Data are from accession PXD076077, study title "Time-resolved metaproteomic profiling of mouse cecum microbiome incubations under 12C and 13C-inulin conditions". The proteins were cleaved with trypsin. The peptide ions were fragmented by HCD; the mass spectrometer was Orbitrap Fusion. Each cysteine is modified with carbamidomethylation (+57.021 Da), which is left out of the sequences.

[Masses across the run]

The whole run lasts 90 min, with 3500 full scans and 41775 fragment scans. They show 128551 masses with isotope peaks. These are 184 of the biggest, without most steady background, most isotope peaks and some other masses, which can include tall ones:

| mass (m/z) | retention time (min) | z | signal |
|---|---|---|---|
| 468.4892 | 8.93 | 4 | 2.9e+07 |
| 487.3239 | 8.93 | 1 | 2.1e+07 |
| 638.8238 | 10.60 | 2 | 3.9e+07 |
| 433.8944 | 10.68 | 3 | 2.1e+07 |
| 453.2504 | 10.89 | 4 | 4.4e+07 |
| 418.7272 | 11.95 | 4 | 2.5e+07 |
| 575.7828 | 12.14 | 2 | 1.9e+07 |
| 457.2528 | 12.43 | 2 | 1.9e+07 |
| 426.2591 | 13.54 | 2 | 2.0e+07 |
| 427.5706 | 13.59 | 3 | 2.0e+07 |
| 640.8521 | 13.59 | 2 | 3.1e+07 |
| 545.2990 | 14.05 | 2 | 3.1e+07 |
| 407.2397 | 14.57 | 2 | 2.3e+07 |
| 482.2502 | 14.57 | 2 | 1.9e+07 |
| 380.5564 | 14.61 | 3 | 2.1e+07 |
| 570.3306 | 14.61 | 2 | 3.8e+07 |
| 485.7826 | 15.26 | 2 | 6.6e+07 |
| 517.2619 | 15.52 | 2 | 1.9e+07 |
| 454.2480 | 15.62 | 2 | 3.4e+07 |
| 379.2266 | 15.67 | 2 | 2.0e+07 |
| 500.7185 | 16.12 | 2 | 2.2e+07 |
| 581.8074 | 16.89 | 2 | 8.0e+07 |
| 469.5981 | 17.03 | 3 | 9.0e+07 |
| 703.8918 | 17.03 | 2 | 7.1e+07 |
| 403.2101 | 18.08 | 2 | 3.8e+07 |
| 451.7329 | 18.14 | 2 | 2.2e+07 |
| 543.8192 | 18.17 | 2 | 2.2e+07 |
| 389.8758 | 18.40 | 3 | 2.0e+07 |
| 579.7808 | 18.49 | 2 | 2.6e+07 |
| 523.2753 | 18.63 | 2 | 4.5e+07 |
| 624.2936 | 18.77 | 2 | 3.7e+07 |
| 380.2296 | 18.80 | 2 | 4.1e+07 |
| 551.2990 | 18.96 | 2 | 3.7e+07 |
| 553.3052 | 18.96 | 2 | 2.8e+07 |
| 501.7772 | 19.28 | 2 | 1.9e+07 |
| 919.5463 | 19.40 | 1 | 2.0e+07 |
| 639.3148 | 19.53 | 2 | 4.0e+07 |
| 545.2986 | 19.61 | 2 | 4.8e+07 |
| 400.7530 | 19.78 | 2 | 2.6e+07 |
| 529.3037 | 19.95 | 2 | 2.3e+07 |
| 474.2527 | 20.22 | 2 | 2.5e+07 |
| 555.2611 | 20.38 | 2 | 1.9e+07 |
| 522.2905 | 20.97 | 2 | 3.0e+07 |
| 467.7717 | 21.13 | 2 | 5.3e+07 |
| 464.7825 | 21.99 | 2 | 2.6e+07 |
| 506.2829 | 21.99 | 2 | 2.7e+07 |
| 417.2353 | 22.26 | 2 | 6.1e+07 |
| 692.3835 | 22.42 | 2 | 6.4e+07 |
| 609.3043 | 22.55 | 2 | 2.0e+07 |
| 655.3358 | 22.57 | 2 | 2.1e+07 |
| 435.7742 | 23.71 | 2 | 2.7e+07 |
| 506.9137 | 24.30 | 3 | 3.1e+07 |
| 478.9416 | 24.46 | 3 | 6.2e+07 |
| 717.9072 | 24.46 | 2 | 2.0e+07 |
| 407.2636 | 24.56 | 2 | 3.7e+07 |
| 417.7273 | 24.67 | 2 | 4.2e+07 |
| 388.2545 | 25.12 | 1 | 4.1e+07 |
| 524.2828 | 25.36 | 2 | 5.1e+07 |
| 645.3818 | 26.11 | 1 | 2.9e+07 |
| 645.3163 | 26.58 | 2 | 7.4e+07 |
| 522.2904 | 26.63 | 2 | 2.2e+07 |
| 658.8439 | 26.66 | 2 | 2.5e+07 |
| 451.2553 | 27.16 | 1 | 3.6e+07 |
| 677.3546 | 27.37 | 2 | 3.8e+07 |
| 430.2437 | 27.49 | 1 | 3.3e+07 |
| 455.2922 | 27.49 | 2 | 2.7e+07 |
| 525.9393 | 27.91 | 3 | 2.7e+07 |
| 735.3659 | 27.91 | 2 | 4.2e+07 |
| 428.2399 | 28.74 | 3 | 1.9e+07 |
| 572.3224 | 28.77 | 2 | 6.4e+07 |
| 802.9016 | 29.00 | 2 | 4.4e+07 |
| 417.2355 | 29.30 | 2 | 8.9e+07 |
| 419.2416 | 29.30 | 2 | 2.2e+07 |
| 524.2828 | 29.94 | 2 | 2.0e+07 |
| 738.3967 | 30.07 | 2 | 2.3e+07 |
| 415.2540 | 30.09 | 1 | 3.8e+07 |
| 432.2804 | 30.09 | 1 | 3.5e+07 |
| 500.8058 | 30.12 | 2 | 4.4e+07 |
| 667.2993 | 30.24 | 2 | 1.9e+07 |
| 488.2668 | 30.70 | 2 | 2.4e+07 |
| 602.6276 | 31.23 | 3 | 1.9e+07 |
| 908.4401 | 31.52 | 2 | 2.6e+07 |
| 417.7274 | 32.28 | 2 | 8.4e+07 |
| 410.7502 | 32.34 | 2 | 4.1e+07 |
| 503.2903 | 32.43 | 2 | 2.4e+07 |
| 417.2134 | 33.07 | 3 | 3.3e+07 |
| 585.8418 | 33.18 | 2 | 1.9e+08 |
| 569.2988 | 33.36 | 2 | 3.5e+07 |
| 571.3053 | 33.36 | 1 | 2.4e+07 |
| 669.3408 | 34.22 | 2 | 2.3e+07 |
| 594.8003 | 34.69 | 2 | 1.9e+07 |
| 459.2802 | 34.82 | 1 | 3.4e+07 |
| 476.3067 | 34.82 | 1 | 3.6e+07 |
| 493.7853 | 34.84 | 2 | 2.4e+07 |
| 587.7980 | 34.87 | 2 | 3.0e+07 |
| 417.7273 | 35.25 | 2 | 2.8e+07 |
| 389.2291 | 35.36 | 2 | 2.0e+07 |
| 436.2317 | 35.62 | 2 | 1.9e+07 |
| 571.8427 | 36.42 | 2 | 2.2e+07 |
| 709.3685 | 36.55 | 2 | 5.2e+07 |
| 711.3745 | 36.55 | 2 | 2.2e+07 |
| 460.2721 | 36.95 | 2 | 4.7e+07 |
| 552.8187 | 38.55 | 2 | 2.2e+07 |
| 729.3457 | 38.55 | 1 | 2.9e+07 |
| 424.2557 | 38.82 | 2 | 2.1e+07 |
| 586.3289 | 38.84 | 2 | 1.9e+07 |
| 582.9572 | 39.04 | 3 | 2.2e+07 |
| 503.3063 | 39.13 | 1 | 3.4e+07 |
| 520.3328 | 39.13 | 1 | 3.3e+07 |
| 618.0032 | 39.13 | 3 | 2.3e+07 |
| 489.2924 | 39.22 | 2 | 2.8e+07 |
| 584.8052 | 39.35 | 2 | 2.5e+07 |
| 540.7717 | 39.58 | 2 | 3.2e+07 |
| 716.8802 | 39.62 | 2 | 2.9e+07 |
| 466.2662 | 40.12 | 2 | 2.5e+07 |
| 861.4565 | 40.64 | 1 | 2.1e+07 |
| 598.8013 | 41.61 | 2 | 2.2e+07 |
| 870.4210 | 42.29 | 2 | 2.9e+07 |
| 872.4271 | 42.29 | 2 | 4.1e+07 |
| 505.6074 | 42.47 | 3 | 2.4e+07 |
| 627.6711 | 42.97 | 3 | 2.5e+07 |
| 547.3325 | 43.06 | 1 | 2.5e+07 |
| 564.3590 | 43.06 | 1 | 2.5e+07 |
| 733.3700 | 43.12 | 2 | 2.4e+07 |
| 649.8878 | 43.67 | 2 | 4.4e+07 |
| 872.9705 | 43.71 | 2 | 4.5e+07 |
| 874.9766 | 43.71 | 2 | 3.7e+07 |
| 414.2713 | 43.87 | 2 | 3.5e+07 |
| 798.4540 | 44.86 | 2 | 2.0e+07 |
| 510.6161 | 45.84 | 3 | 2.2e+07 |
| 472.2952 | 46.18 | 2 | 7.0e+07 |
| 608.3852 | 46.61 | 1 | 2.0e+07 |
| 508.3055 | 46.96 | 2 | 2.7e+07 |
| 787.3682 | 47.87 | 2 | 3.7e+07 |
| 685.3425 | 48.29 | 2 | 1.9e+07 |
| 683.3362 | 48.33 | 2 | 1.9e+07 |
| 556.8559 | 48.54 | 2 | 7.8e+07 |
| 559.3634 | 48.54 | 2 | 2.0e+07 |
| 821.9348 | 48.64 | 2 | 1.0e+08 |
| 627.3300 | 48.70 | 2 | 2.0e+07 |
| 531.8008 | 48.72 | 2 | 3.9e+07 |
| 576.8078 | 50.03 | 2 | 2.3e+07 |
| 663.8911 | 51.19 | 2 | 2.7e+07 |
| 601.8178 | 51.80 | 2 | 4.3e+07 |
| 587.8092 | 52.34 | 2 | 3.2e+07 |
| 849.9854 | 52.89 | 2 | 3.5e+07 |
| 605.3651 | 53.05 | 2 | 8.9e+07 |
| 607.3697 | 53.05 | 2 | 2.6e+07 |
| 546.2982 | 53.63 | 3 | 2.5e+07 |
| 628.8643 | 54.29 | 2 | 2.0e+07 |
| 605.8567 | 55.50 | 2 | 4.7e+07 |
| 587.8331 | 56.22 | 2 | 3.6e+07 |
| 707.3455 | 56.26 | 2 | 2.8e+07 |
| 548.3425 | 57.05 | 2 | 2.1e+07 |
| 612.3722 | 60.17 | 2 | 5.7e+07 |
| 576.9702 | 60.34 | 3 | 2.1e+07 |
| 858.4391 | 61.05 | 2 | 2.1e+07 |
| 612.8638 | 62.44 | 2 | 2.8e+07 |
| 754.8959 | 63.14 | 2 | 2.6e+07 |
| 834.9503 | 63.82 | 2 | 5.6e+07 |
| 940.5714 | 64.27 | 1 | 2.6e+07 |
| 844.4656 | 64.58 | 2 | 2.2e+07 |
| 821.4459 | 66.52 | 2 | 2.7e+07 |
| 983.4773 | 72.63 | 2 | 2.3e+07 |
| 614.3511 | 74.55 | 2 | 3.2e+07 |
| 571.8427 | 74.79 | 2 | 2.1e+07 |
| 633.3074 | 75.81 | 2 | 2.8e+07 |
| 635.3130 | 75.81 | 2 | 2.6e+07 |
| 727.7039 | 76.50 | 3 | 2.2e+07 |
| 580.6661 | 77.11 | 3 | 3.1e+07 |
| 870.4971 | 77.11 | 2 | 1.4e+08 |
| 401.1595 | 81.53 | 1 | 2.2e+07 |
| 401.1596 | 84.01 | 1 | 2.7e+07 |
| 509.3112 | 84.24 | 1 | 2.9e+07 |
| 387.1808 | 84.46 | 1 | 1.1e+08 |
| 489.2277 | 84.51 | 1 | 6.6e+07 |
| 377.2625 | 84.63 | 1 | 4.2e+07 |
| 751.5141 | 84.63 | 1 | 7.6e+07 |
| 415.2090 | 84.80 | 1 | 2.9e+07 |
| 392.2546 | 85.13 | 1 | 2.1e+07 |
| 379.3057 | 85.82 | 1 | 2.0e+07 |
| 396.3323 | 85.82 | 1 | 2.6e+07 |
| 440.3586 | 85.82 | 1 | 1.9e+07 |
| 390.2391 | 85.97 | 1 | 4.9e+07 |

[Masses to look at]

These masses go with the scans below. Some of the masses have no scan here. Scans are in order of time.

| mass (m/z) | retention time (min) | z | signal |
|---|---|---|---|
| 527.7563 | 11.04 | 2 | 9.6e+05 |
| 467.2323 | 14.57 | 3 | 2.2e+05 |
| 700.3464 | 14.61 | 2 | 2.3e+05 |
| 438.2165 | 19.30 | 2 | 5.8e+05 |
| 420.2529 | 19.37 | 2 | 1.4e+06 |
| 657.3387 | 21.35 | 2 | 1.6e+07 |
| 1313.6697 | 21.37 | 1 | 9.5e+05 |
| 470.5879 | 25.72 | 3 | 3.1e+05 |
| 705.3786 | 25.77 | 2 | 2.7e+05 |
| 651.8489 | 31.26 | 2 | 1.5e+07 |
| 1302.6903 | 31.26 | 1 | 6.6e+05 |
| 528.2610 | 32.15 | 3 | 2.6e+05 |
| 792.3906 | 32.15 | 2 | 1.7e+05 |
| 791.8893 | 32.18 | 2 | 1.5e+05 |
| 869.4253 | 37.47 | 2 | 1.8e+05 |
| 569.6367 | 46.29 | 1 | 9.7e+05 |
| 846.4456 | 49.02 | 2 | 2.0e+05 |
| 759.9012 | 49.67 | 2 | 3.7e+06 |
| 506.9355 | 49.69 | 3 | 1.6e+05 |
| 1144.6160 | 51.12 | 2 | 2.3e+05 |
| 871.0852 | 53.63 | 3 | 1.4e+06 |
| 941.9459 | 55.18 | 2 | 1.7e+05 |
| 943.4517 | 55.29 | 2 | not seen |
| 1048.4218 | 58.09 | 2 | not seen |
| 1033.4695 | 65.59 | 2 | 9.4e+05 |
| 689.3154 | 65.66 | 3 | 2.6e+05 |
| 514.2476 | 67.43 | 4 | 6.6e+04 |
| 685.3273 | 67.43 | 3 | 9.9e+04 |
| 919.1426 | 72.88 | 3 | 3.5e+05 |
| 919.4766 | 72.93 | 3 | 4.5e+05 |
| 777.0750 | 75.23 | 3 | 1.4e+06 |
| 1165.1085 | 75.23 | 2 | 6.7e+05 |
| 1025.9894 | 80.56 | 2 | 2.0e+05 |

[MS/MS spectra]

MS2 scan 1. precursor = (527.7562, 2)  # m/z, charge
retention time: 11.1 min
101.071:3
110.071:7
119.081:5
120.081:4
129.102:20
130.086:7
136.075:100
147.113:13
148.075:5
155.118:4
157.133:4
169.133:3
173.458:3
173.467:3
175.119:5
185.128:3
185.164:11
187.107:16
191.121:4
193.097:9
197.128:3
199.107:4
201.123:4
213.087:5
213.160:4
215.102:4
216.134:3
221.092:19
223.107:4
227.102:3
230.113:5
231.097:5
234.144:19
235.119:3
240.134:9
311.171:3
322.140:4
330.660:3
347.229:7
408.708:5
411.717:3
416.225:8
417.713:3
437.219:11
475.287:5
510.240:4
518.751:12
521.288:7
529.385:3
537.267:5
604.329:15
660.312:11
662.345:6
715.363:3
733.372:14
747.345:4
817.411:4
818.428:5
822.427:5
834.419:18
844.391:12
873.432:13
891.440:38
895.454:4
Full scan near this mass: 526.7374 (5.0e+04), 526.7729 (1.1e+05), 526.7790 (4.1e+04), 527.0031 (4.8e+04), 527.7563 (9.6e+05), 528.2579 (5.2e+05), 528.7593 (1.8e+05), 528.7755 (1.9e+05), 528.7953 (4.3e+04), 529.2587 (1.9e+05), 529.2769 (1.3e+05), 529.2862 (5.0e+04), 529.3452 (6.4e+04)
Peptide matches:
* YGTEEQISK (near certain)
Annotation:
101.07,immonium Q
129.10,y1-H2O
130.09,y1-NH3
136.08,immonium Y
147.11,y1
193.10,a2
201.12,internal IS
213.09,internal TE-H2O
216.13,y2-H2O
221.09,b2
231.10,internal TE
234.14,y2
322.14,b3
347.23,y3
408.71,y7-H2O(2+)
417.71,y7(2+)
437.22,y8-H2O(2+)
475.29,y4
518.75,precursor-H2O(2+)
604.33,y5
715.36,y6-H2O
733.37,y6
834.42,y7
873.43,y8-H2O
891.44,y8

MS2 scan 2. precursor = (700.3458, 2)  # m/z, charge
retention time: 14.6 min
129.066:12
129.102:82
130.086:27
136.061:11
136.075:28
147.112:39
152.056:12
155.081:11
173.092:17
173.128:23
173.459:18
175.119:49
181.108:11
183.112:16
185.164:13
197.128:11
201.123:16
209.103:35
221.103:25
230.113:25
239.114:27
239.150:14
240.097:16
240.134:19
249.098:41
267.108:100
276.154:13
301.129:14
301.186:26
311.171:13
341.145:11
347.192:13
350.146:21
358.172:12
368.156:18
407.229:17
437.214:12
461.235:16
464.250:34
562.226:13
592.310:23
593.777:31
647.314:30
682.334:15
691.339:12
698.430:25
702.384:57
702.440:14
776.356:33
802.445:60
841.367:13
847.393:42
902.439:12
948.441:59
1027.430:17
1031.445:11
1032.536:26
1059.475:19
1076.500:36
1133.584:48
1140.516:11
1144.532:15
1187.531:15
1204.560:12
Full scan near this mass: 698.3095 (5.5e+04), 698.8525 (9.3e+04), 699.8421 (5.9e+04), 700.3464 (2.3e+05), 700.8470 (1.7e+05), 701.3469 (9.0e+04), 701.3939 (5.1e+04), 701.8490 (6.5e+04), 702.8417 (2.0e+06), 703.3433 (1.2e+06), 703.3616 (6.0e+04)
Peptide matches:
* KQIADTTSDFDR with an M+3 precursor (very likely)
Annotation:
175.12,y1
239.15,b2-H2O
240.13,b2-NH3
437.21,y3
841.37,y7
1027.43,y9
1140.52,y10

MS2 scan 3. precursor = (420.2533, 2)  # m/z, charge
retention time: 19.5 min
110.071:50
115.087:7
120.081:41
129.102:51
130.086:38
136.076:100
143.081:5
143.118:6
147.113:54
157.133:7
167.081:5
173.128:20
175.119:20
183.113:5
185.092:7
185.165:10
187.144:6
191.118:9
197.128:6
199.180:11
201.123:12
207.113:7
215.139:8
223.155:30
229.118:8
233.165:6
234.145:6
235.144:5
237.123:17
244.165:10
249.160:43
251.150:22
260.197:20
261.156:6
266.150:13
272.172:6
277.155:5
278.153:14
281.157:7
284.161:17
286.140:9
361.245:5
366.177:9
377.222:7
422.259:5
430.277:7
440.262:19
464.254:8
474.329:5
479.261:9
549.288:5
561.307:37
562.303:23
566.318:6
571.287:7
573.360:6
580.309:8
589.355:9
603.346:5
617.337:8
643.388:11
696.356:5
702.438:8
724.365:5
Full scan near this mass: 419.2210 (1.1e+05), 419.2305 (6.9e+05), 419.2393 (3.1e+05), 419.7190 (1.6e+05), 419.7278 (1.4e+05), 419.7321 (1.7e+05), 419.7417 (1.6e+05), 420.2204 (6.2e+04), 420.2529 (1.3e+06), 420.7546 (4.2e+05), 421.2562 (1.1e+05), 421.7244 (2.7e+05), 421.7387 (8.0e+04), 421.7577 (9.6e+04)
Peptide matches:
* HIDLTLK (near certain)
Annotation:
110.07,immonium H
129.10,y1-H2O
130.09,y1-NH3
147.11,y1
223.16,a2
251.15,b2
260.20,y2
361.25,y3
366.18,b3
474.33,y4
479.26,b4
562.30,b5-H2O
580.31,b5
589.36,y5
702.44,y6

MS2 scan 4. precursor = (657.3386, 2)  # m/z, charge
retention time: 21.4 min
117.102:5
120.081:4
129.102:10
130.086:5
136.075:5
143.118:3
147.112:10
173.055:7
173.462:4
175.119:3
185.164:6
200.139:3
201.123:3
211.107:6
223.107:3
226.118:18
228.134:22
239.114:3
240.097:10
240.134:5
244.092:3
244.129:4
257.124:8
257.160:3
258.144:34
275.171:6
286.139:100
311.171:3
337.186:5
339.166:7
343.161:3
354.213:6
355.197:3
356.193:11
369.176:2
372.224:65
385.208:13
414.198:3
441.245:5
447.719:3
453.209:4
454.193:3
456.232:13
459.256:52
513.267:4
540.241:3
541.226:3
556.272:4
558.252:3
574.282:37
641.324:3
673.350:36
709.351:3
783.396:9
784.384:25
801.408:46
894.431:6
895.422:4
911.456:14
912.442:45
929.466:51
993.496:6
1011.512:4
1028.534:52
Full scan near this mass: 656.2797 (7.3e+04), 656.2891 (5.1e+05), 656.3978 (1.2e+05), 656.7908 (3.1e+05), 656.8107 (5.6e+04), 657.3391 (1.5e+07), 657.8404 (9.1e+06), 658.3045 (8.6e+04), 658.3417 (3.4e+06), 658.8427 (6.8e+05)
Peptide matches:
* DGIVQQVDSPQK (near certain)
Annotation:
129.10,y1-H2O
130.09,y1-NH3
147.11,y1
173.06,b2
200.14,internal VQ-CO
226.12,internal PQ
228.13,internal VQ
257.12,internal QQ
257.16,y2-H2O
258.14,a3
275.17,y2
286.14,b3
343.16,internal QVD
354.21,y3-H2O
355.20,y3-NH3
356.19,internal VQQ
372.22,y3
385.21,b4
441.25,y4-H2O
456.23,y8-H2O(2+)
459.26,y4
513.27,b5
556.27,y5-H2O
574.28,y5
641.32,b6
673.35,y6
783.40,y7-H2O
784.38,y7-NH3
801.41,y7
911.46,y8-H2O
912.44,y8-NH3
929.47,y8
1011.51,y9-NH3
1028.53,y9

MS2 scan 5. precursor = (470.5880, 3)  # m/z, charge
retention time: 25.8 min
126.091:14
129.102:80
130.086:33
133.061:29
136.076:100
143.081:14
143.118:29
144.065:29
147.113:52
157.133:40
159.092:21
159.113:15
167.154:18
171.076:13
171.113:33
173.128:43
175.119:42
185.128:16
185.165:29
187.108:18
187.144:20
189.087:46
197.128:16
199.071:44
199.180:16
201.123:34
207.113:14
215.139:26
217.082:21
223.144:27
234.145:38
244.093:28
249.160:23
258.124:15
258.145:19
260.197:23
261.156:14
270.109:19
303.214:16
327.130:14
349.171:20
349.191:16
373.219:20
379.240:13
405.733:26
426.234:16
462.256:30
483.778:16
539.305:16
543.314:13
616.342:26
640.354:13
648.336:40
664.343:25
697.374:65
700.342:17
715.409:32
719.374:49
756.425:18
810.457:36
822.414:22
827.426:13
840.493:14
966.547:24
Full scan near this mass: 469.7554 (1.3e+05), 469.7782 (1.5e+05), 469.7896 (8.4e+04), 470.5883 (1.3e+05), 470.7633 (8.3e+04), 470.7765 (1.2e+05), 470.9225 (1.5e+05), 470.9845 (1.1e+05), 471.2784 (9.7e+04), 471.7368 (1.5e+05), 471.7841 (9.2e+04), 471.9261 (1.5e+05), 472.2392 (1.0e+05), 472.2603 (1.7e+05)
Peptide matches:
* DQTVGVIGTGHIGR (near certain)
Annotation:
175.12,y1
244.09,b2
327.13,b3-H2O
349.19,y7(2+)
405.73,y8(2+)
483.78,y10(2+)
539.31,y5
640.35,y6
697.37,y7
810.46,y8
966.55,y10

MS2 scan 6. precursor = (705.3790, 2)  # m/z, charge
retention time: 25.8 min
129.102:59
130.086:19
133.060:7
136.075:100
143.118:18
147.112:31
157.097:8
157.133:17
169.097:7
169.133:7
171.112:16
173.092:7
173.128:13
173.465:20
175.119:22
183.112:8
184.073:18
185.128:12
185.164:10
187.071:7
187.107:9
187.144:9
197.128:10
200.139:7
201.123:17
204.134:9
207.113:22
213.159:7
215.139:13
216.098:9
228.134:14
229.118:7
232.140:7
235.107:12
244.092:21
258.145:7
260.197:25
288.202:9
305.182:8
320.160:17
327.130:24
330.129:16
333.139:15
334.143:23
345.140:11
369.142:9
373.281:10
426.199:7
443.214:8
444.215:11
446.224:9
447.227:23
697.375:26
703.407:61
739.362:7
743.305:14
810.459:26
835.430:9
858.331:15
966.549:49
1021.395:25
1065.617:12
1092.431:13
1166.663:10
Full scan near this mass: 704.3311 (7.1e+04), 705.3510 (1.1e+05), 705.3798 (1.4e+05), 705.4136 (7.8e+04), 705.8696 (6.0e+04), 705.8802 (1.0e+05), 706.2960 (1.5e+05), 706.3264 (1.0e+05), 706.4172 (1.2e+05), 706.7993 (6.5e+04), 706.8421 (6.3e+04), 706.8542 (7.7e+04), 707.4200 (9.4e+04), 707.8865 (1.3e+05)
Same neutral mass as scan 5, at another charge and at about the same time. Shared peaks include that scan's b2, y1, y7, y8 and y10.
Peptide matches:
* DQTVGVIGTGHIGR (near certain)
Annotation:
175.12,y1
216.10,a2
232.14,y2
244.09,b2
258.15,internal TVG
327.13,b3-H2O
345.14,b3
426.20,b4-H2O
697.38,y7
810.46,y8
966.55,y10
1065.62,y11
1166.66,y12

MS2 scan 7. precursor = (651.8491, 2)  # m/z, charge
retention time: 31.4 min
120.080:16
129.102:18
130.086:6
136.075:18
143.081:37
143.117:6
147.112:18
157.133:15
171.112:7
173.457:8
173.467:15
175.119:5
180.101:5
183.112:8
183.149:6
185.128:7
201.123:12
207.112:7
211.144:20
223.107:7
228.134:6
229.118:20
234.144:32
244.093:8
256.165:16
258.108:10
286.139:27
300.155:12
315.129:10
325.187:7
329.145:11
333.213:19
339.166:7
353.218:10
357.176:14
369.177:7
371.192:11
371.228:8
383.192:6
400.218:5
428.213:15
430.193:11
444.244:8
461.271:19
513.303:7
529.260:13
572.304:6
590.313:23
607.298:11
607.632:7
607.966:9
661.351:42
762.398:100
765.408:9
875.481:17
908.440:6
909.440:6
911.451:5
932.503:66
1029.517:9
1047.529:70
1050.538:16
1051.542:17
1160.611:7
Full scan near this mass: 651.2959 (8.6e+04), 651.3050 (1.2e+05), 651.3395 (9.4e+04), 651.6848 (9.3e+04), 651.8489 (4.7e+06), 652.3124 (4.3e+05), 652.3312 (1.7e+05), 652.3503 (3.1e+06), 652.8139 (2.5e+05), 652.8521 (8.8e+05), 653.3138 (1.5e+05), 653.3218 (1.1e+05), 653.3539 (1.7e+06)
Peptide matches:
* AALDGLTAEQVSK (near certain)
Annotation:
129.10,y1-H2O
130.09,y1-NH3
143.08,b2
143.12,internal GL-CO
147.11,y1
157.13,internal AL-CO
171.11,internal GL
185.13,internal AL
201.12,internal LD-CO
228.13,internal QV
229.12,internal LD
234.14,y2
256.17,b3
258.11,internal EQ
286.14,internal LDG
300.16,internal ALD
329.15,internal AEQ
333.21,y3
339.17,internal EQV-H2O
357.18,internal EQV
371.19,b4
400.22,a5
428.21,b5
430.19,internal TAEQ
444.24,y4-NH3
461.27,y4
572.30,y5-H2O
590.31,y5
661.35,y6
762.40,y7
875.48,y8
932.50,y9
1029.52,y10-H2O
1047.53,y10
1051.54,b11-H2O
1160.61,y11

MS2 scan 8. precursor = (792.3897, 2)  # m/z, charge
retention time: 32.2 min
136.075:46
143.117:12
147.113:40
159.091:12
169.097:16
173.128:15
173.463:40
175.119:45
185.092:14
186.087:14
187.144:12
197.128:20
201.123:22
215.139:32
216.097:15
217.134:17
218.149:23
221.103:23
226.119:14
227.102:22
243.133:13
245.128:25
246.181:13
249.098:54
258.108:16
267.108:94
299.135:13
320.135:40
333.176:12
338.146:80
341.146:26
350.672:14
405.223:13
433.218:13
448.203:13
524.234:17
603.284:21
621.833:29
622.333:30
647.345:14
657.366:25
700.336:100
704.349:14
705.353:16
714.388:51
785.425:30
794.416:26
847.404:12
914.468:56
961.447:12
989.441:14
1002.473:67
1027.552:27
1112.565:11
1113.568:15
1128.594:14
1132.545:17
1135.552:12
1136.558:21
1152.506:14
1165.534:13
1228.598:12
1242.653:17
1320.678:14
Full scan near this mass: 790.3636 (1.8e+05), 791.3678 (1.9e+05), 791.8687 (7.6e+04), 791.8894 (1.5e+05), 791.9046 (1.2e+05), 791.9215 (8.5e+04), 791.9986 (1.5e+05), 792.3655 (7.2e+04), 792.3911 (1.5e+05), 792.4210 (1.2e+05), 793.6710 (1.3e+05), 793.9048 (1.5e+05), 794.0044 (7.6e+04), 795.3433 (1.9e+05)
Peptide matches:
* EHAITDLNAAVDDAK with an M+1 precursor (near certain)
Annotation:
147.11,y1
201.12,y2-NH3
218.15,y2
249.10,b2-H2O
267.11,b2
320.14,b3-H2O
333.18,y3
338.15,b3
433.22,b4-H2O
448.20,y4
1132.55,y11
1228.60,y12-NH3

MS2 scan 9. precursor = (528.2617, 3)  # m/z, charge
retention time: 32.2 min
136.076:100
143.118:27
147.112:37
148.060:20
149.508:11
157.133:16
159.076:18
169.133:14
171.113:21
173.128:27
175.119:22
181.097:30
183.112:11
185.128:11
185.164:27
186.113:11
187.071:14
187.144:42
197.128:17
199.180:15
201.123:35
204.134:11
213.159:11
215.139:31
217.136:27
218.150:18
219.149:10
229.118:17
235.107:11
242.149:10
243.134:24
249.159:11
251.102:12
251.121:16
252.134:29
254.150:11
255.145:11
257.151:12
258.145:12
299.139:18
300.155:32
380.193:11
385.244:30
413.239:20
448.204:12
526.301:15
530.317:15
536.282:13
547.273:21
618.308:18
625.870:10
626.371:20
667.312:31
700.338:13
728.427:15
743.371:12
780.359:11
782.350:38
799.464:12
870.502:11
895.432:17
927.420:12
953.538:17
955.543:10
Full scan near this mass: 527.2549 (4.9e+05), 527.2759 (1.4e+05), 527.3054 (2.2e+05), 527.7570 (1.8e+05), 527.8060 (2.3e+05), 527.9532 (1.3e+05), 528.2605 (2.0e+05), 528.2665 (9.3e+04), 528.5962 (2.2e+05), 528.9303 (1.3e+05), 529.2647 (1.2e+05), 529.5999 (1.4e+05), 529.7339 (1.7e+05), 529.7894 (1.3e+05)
Peptide matches:
* EHAITDLNAAVDDAK (very likely)
Annotation:
147.11,y1
201.12,y2-NH3
218.15,y2
448.20,y4
547.27,y5
618.31,y6

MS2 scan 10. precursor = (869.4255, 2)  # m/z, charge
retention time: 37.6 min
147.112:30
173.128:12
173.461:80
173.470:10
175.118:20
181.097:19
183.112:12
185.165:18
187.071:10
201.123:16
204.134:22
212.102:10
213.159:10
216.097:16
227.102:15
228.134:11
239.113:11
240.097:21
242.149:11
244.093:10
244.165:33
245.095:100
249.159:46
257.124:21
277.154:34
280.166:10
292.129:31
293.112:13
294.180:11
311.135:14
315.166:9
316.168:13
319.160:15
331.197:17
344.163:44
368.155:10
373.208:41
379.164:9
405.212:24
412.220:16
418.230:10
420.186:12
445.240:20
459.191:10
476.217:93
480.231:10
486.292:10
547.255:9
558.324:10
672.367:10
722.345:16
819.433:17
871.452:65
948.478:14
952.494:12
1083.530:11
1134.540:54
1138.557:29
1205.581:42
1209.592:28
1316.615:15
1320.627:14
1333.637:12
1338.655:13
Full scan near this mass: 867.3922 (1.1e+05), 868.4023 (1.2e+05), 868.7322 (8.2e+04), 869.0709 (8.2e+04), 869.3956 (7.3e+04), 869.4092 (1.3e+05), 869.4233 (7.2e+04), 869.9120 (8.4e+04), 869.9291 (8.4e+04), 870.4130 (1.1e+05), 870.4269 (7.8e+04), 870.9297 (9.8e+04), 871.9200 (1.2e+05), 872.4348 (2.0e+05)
Peptide matches:
* IYQQAGEEFNLNSPK (near certain)
Annotation:
147.11,y1
244.17,y2
249.16,a2
257.12,internal QAG
277.15,b2
315.17,internal LNS
331.20,y3
405.21,b3
412.22,internal LNSP
420.19,internal YQQ
445.24,y4
558.32,y5
672.37,y6
722.35,y13-H2O(2+)
819.43,y7
948.48,y8
1134.54,y10
1205.58,y11
1316.62,y12-NH3
1333.64,y12

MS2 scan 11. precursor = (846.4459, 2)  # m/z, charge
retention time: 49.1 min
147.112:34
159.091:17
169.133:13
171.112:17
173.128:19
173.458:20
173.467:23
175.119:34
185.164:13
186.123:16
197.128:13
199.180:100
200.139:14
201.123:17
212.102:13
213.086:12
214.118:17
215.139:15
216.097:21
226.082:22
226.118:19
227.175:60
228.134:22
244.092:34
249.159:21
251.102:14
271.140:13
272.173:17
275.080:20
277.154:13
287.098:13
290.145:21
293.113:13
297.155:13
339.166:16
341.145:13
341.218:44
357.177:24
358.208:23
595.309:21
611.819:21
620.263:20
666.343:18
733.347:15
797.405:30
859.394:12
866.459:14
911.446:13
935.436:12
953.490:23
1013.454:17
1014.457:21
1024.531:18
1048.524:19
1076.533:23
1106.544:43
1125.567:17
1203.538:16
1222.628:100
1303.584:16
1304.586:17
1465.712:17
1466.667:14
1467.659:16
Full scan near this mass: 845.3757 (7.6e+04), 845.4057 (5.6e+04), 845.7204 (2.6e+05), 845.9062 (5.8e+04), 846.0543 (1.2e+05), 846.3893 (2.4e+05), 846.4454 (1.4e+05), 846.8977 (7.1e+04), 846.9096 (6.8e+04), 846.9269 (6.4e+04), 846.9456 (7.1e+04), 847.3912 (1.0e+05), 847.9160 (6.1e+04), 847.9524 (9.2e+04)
Peptide matches:
* IINEPTASSLAYGLDK (near certain)
Annotation:
147.11,y1
199.18,a2
227.18,b2
339.17,internal INE-H2O
341.15,internal NEP
341.22,b3
357.18,internal INE
595.31,y5
611.82,y12(2+)
666.34,y6
866.46,y8
953.49,y9
1024.53,y10
1125.57,y11
1222.63,y12
1465.71,y14

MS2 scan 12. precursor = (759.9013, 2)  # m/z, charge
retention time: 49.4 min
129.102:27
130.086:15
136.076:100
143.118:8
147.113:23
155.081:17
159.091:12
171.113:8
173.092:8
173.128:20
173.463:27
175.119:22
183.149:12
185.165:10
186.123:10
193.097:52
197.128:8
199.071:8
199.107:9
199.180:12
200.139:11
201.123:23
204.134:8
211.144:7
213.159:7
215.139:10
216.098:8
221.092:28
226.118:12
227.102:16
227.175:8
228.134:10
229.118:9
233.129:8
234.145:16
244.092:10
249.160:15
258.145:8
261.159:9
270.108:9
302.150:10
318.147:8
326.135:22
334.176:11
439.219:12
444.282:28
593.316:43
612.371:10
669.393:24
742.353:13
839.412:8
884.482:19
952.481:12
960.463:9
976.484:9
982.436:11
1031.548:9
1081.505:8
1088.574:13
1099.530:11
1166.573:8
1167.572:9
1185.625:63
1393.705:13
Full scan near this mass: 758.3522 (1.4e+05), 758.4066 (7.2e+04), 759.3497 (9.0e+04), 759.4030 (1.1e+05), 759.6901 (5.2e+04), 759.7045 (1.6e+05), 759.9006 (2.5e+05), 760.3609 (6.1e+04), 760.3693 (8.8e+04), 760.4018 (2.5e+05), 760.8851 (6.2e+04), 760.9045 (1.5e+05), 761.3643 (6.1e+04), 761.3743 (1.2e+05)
Peptide matches:
* GYIPGFSQGPAPLSK (near certain)
Annotation:
129.10,y1-H2O
130.09,y1-NH3
136.08,immonium Y
147.11,y1
155.08,internal PG
173.13,internal LS-CO
183.15,internal IP-CO
193.10,a2
201.12,internal LS
211.14,internal IP
216.10,internal SQ
221.09,b2
226.12,internal GPA
234.15,y2
302.15,internal PGF
334.18,b3
444.28,y4
593.32,y12(2+)
612.37,y6
669.39,y7
884.48,y9
1031.55,y10
1088.57,y11
1185.63,y12

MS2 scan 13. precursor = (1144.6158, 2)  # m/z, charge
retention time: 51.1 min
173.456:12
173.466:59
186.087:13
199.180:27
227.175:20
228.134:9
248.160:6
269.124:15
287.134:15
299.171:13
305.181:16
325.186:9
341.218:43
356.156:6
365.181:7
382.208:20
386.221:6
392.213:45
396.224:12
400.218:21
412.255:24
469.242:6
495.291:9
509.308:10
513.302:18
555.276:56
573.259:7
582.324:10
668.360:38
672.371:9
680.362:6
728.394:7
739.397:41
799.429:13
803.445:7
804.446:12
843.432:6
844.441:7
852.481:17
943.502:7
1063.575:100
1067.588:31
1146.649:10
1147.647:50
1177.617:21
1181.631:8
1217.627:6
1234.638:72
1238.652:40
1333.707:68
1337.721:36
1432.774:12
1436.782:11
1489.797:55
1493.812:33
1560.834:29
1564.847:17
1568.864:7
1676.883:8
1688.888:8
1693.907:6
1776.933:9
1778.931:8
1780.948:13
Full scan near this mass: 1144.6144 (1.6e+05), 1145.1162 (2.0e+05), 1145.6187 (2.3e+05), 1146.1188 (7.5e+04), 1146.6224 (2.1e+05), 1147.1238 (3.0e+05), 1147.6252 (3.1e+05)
Peptide matches:
* IINATSQAGVVGNPNLALYSGTK (near certain)
Annotation:
186.09,internal NA
199.18,a2
227.18,b2
228.13,internal IN
248.16,y2
269.12,internal GNP
287.13,internal NAT
299.17,internal INA
305.18,y3
325.19,internal PNL
341.22,b3
392.21,y4
396.22,internal PNLA
400.22,internal INAT
412.26,b4
495.29,b5-H2O
509.31,internal PNLAL
513.30,b5
555.28,y5
582.32,b6-H2O
668.36,y6
672.37,internal PNLALY
728.39,b7
739.40,y7
799.43,b8
852.48,y8
1063.58,y10
1177.62,y11
1234.64,y12
1333.71,y13
1432.77,y14
1489.80,y15
1560.83,y16
1688.89,y17

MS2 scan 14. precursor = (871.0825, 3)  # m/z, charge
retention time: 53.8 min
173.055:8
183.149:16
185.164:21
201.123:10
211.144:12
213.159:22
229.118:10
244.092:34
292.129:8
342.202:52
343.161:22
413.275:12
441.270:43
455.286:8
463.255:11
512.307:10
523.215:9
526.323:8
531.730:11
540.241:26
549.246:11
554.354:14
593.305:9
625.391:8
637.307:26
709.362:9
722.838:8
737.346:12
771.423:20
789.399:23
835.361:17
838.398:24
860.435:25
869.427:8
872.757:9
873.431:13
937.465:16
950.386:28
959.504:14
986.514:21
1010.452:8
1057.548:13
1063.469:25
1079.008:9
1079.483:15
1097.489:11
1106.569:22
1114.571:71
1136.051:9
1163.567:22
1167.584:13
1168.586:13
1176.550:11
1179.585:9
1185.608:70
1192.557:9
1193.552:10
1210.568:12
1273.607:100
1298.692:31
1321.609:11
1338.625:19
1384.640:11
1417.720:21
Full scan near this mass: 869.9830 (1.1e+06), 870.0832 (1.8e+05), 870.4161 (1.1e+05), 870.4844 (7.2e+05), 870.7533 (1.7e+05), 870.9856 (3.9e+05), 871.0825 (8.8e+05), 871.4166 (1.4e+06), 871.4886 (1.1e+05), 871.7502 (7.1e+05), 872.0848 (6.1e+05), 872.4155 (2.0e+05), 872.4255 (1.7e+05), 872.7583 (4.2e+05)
Peptide matches:
* QDLHVSDSQSLQPLLDCGDNEIK (very likely)
Annotation:
244.09,b2
342.20,internal LLD
540.24,b10-H2O(2+)
549.25,b10(2+)
593.31,b5
637.31,y11(2+)
835.36,y7
950.39,y8
1010.45,b9
1063.47,y9
1079.48,b10-H2O
1097.49,b10
1176.55,y10
1192.56,b11-H2O
1193.55,b11-H2O isotope
1210.57,b11
1273.61,y11
1321.61,b12-NH3
1338.63,b12
1384.64,y12-NH3

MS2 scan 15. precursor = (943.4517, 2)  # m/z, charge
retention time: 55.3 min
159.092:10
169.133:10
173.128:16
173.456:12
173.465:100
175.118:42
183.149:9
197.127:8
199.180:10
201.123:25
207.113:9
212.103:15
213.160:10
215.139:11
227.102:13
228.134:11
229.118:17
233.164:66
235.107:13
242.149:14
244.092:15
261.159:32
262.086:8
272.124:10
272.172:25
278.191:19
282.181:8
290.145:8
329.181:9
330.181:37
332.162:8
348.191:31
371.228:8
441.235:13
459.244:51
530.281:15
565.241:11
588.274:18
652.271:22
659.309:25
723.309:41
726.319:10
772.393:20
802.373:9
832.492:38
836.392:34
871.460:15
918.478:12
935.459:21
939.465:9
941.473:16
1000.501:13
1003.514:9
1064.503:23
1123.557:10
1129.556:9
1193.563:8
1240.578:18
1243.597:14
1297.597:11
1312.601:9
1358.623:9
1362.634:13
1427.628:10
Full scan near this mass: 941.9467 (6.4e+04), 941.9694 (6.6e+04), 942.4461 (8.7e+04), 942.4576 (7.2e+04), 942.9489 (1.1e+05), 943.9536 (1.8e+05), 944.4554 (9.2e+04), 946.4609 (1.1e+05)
Peptide matches:
* LFSLDNEEVIASGM[+15.9949]ADR with an M+3 precursor (near certain)
Annotation:
175.12,y1
233.16,a2
261.16,b2
290.15,y2
329.18,internal IASG
330.18,b3-H2O
348.19,b3
371.23,internal VIAS
565.24,y5
588.27,y11-H2O(2+)
652.27,y6
659.31,y7-CH4SO
723.31,y7
772.39,y8-CH4SO
836.39,y8
871.46,y9-CH4SO
935.46,y9
1000.50,y10-CH4SO
1064.50,y10
1243.60,y12-CH4SO
1358.62,y13-CH4SO

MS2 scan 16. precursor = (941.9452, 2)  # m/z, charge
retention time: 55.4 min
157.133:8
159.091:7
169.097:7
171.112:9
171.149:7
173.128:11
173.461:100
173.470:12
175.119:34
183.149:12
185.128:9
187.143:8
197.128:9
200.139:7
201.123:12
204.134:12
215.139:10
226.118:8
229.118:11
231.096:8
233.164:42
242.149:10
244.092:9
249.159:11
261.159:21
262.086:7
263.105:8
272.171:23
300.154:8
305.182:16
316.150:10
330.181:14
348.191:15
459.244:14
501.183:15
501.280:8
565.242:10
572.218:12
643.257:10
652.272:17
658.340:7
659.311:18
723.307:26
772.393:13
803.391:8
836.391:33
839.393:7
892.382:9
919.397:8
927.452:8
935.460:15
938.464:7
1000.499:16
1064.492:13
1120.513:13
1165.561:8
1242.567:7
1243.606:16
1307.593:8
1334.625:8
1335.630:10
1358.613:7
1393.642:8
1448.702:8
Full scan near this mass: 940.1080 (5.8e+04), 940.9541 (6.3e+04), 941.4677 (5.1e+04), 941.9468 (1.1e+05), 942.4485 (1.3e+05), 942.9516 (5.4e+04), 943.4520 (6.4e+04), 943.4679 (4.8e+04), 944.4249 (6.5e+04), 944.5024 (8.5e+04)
Peptide matches:
* LFSLDNEEVIASGM[+15.9949]ADR (near certain)
Annotation:
175.12,y1
233.16,a2
261.16,b2
316.15,internal SLD
330.18,b3-H2O
348.19,b3
565.24,y5
652.27,y6
659.31,y7-CH4SO
723.31,y7
772.39,y8-CH4SO
836.39,y8
935.46,y9
1000.50,y10-CH4SO
1064.49,y10
1307.59,y12
1358.61,y13-CH4SO

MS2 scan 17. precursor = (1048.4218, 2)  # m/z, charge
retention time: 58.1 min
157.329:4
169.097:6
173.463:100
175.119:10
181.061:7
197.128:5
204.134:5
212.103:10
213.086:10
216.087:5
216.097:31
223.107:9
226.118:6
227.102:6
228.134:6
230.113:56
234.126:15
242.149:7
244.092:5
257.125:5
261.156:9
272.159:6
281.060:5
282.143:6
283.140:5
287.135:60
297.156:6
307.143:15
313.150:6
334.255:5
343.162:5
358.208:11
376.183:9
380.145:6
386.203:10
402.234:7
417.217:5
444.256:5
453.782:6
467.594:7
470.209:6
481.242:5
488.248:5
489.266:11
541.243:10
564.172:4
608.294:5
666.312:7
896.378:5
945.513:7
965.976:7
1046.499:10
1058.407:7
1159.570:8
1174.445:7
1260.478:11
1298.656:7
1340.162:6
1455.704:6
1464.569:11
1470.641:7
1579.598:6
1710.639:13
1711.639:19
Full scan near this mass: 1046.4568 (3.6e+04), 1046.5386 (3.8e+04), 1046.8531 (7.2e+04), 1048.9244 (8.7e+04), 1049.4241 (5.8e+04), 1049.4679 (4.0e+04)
Peptide matches:
* SQAVMDGFSDSDWEAYCK (near certain)
Annotation:
216.10,b2
287.14,b3
307.14,y2
358.21,a4
386.20,b4
470.21,y3
541.24,y4
1260.48,y10
1464.57,y12
1579.60,y13
1710.64,y14
1711.64,y14 isotope

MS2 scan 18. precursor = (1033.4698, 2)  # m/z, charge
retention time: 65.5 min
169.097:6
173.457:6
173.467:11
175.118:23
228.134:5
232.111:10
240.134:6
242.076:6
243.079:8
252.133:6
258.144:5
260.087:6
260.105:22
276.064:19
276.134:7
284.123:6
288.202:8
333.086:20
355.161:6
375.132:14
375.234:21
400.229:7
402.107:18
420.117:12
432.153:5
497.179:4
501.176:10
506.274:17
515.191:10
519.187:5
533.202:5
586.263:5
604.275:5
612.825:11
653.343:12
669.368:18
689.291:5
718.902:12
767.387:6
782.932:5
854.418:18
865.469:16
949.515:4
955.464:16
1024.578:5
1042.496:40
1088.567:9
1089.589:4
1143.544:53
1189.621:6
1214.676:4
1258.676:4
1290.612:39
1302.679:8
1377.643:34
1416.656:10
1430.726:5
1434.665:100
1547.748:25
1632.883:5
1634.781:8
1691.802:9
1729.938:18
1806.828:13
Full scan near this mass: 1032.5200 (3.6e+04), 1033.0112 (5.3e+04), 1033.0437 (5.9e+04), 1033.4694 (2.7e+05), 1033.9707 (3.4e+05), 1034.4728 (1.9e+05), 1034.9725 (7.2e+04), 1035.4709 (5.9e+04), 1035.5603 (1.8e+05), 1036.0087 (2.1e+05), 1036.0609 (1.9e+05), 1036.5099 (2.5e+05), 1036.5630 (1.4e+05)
Peptide matches:
* VCDGSLGSFTSTSNFMSIR (near certain)
Annotation:
175.12,y1
232.11,a2
240.13,internal GSL-H2O
242.08,internal DGS-H2O
258.14,internal GSL
260.09,internal DGS
260.11,b2
276.06,internal CD
288.20,y2
333.09,internal CDG
375.13,b3
375.23,y3
420.12,internal CDGS
432.15,b4
501.18,b5-H2O
506.27,y4
519.19,b5
653.34,y5
689.29,b7
767.39,y6
854.42,y7
955.46,y8
1042.50,y9
1143.54,y10
1290.61,y11
1377.64,y12
1416.66,y13-H2O
1434.67,y13
1547.75,y14
1634.78,y15
1691.80,y16
1806.83,y17

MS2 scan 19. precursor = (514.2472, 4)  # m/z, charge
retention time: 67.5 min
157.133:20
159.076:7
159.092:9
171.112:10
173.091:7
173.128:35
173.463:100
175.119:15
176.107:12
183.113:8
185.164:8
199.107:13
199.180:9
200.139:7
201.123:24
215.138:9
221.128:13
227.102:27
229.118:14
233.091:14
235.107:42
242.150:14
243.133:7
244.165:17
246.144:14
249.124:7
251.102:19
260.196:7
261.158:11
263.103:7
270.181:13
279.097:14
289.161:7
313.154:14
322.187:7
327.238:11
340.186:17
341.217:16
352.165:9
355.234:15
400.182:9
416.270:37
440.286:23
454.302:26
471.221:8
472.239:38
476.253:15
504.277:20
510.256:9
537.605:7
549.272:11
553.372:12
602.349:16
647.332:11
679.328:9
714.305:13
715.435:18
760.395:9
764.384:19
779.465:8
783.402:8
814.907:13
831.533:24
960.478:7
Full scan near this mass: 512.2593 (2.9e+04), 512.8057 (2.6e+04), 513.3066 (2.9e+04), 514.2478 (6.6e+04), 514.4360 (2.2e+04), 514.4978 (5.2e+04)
Peptide matches:
* YDFTGIIM[+15.9949]HAEHLEAYK (very likely)
Annotation:
251.10,a2
279.10,b2
510.26,y4
549.27,y9(2+)
647.33,y11-CH4SO(2+)
679.33,y11(2+)
760.40,y6
764.38,y13(2+)
814.91,y14(2+)
960.48,y8

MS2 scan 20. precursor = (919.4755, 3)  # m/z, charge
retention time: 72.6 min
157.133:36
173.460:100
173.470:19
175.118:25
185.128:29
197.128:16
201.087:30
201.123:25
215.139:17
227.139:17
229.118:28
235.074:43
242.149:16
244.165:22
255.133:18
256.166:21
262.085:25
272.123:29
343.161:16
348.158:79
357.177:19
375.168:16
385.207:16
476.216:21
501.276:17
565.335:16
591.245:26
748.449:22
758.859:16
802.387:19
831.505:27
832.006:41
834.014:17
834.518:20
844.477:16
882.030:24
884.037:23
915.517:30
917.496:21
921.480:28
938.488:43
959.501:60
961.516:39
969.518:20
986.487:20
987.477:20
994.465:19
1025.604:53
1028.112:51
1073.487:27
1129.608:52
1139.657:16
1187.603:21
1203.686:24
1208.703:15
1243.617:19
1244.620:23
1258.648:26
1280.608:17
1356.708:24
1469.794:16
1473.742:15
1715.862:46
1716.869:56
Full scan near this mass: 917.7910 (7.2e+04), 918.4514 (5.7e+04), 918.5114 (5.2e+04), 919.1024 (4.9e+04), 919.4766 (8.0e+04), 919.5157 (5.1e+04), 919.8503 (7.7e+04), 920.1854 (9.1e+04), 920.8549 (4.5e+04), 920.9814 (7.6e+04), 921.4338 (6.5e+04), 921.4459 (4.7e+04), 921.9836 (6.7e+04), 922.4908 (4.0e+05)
Peptide matches:
* AISEAEAYPGPSLIIAYAPCINHGIK with an M+1 precursor (toss-up)
Annotation:
157.13,a2
185.13,b2
244.17,a3
938.49,y8
1243.62,y11
1244.62,y11 isotope
1356.71,y12
1469.79,y13

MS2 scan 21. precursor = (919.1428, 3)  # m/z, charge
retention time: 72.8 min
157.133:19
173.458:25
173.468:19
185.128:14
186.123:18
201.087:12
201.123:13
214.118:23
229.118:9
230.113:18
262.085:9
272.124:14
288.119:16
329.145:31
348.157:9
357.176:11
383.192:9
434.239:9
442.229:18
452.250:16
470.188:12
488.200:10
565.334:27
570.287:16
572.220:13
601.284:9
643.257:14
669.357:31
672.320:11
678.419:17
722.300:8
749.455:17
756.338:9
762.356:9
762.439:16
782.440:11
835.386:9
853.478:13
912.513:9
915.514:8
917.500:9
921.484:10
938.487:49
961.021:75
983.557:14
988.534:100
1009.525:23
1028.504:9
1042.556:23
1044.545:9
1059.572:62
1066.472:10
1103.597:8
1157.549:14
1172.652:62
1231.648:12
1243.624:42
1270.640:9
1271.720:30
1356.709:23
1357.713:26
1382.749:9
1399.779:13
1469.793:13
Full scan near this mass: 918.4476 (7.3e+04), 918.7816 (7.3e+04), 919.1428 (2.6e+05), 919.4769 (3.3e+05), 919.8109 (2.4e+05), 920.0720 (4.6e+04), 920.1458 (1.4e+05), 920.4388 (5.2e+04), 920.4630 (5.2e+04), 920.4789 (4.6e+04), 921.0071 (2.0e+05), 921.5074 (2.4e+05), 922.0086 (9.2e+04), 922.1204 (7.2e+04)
Peptide matches:
* AISEAEAYPGPSLIIAYAPCINHGIK (very likely)
Annotation:
157.13,a2
185.13,b2
272.12,internal AEA
288.12,internal SEA
383.19,b4-H2O
452.25,internal PGPSL
565.33,internal PGPSLI
601.28,b6
672.32,b7
835.39,b8
938.49,y8
961.02,y18(2+)
1009.53,y9
1042.56,y19(2+)
1243.62,y11
1356.71,y12
1357.71,y12 isotope
1469.79,y13

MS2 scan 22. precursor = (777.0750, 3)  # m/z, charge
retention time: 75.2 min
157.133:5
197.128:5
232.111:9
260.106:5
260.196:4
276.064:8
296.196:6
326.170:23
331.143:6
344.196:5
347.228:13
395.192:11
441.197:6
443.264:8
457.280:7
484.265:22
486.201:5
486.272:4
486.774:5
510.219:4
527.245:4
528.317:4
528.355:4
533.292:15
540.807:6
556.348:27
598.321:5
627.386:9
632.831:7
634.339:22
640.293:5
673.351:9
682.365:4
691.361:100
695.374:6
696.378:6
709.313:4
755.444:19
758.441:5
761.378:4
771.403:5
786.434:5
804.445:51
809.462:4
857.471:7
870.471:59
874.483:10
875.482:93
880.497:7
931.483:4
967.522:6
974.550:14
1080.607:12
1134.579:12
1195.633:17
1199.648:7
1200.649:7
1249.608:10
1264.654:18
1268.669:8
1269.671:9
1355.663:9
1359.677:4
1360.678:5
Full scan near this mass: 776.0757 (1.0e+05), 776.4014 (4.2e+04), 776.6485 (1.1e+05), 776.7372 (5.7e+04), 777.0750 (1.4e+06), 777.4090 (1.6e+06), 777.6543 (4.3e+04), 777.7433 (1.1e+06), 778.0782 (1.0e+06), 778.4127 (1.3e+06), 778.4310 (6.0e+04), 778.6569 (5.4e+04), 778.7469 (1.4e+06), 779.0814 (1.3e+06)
Peptide matches:
* VPVFIAQDPLDCVAIGTGESLK (near certain)
Annotation:
197.13,b2
232.11,internal CV-CO
260.11,internal CV
260.20,y2
276.06,internal DC
296.20,b3
326.17,internal DPL
331.14,internal CVA
344.20,internal PVF
347.23,y3
441.20,internal DPLD
443.26,b4
457.28,internal PVFI
486.20,internal PLDC
528.32,internal PVFIA
528.36,a5
533.29,y5
556.35,b5
627.39,b6
634.34,y6
673.35,y7-H2O
691.36,y7
755.44,b7
771.40,precursor-NH3(3+)
786.43,y8-H2O
804.45,y8
857.47,y9-H2O
870.47,b8
875.48,y9
967.52,b9
974.55,y10
1080.61,b10
1134.58,y11
1195.63,b11
1249.61,y12
1355.66,b12

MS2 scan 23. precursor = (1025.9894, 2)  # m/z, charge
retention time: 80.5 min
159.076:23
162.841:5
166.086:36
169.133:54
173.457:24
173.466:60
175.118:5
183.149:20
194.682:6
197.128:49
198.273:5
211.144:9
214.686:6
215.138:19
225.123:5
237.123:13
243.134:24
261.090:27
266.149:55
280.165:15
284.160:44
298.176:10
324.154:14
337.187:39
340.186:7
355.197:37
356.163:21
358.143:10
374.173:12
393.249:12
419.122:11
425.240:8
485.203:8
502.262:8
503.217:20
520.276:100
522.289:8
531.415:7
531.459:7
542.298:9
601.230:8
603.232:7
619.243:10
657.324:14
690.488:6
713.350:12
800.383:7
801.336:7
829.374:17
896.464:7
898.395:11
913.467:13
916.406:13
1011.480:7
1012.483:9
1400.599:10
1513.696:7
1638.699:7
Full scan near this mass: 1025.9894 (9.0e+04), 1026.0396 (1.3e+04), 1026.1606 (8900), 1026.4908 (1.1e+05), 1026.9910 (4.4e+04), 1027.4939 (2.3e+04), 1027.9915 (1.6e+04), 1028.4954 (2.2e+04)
Peptide matches:
* ELMEPISIMDGDSLPVSAF (near certain)
Annotation:
166.09,y1
215.14,a2
225.12,b2-H2O
237.12,y2
243.13,b2
266.15,internal PVS-H2O
280.17,internal PIS-H2O
284.16,internal PVS
298.18,internal PIS
324.15,y3
340.19,internal EPI
355.20,internal PVSA
356.16,b3-H2O
358.14,internal MEP
374.17,b3
419.12,internal MDGD
485.20,b4-H2O
502.26,y5-H2O
503.22,b4
520.28,y5
542.30,internal PISIM
657.32,internal PISIMD
713.35,b6
800.38,b7
913.47,b8
1400.60,b13-H2O
1513.70,b14-H2O

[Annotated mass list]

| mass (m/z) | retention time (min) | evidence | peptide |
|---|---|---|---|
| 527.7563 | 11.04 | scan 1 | YGTEEQISK |
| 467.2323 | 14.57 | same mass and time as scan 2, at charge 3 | KQIADTTSDFDR with an M+3 precursor |
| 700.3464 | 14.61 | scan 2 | KQIADTTSDFDR with an M+3 precursor |
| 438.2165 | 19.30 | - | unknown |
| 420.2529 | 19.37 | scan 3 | HIDLTLK |
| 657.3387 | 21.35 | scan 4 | DGIVQQVDSPQK |
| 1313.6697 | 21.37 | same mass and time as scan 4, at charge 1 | DGIVQQVDSPQK |
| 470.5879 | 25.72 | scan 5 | DQTVGVIGTGHIGR |
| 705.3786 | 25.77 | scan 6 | DQTVGVIGTGHIGR |
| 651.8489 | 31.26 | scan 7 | AALDGLTAEQVSK |
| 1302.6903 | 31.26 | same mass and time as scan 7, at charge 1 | AALDGLTAEQVSK |
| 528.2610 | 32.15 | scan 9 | EHAITDLNAAVDDAK |
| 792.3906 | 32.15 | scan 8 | EHAITDLNAAVDDAK with an M+1 precursor |
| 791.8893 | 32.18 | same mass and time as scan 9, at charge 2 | EHAITDLNAAVDDAK |
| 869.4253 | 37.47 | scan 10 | IYQQAGEEFNLNSPK |
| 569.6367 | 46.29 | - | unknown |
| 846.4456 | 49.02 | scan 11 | IINEPTASSLAYGLDK |
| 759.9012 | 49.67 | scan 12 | GYIPGFSQGPAPLSK |
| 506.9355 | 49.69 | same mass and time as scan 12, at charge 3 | GYIPGFSQGPAPLSK |
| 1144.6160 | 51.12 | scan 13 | IINATSQAGVVGNPNLALYSGTK |
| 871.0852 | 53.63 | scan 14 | QDLHVSDSQSLQPLLDCGDNEIK |
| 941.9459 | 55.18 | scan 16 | LFSLDNEEVIASGM[+15.9949]ADR |
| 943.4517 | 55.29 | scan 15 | LFSLDNEEVIASGM[+15.9949]ADR with an M+3 precursor |
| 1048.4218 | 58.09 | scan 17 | SQAVMDGFSDSDWEAYCK |
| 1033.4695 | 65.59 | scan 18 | VCDGSLGSFTSTSNFMSIR |
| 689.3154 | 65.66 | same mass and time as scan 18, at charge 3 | VCDGSLGSFTSTSNFMSIR |
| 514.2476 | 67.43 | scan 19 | YDFTGIIM[+15.9949]HAEHLEAYK |
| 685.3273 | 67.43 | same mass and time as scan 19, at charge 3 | YDFTGIIM[+15.9949]HAEHLEAYK |
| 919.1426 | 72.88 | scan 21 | AISEAEAYPGPSLIIAYAPCINHGIK |
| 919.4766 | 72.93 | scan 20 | AISEAEAYPGPSLIIAYAPCINHGIK with an M+1 precursor (uncertain) |
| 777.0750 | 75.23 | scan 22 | VPVFIAQDPLDCVAIGTGESLK |
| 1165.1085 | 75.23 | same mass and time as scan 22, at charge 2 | VPVFIAQDPLDCVAIGTGESLK |
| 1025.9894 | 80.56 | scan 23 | ELMEPISIMDGDSLPVSAF |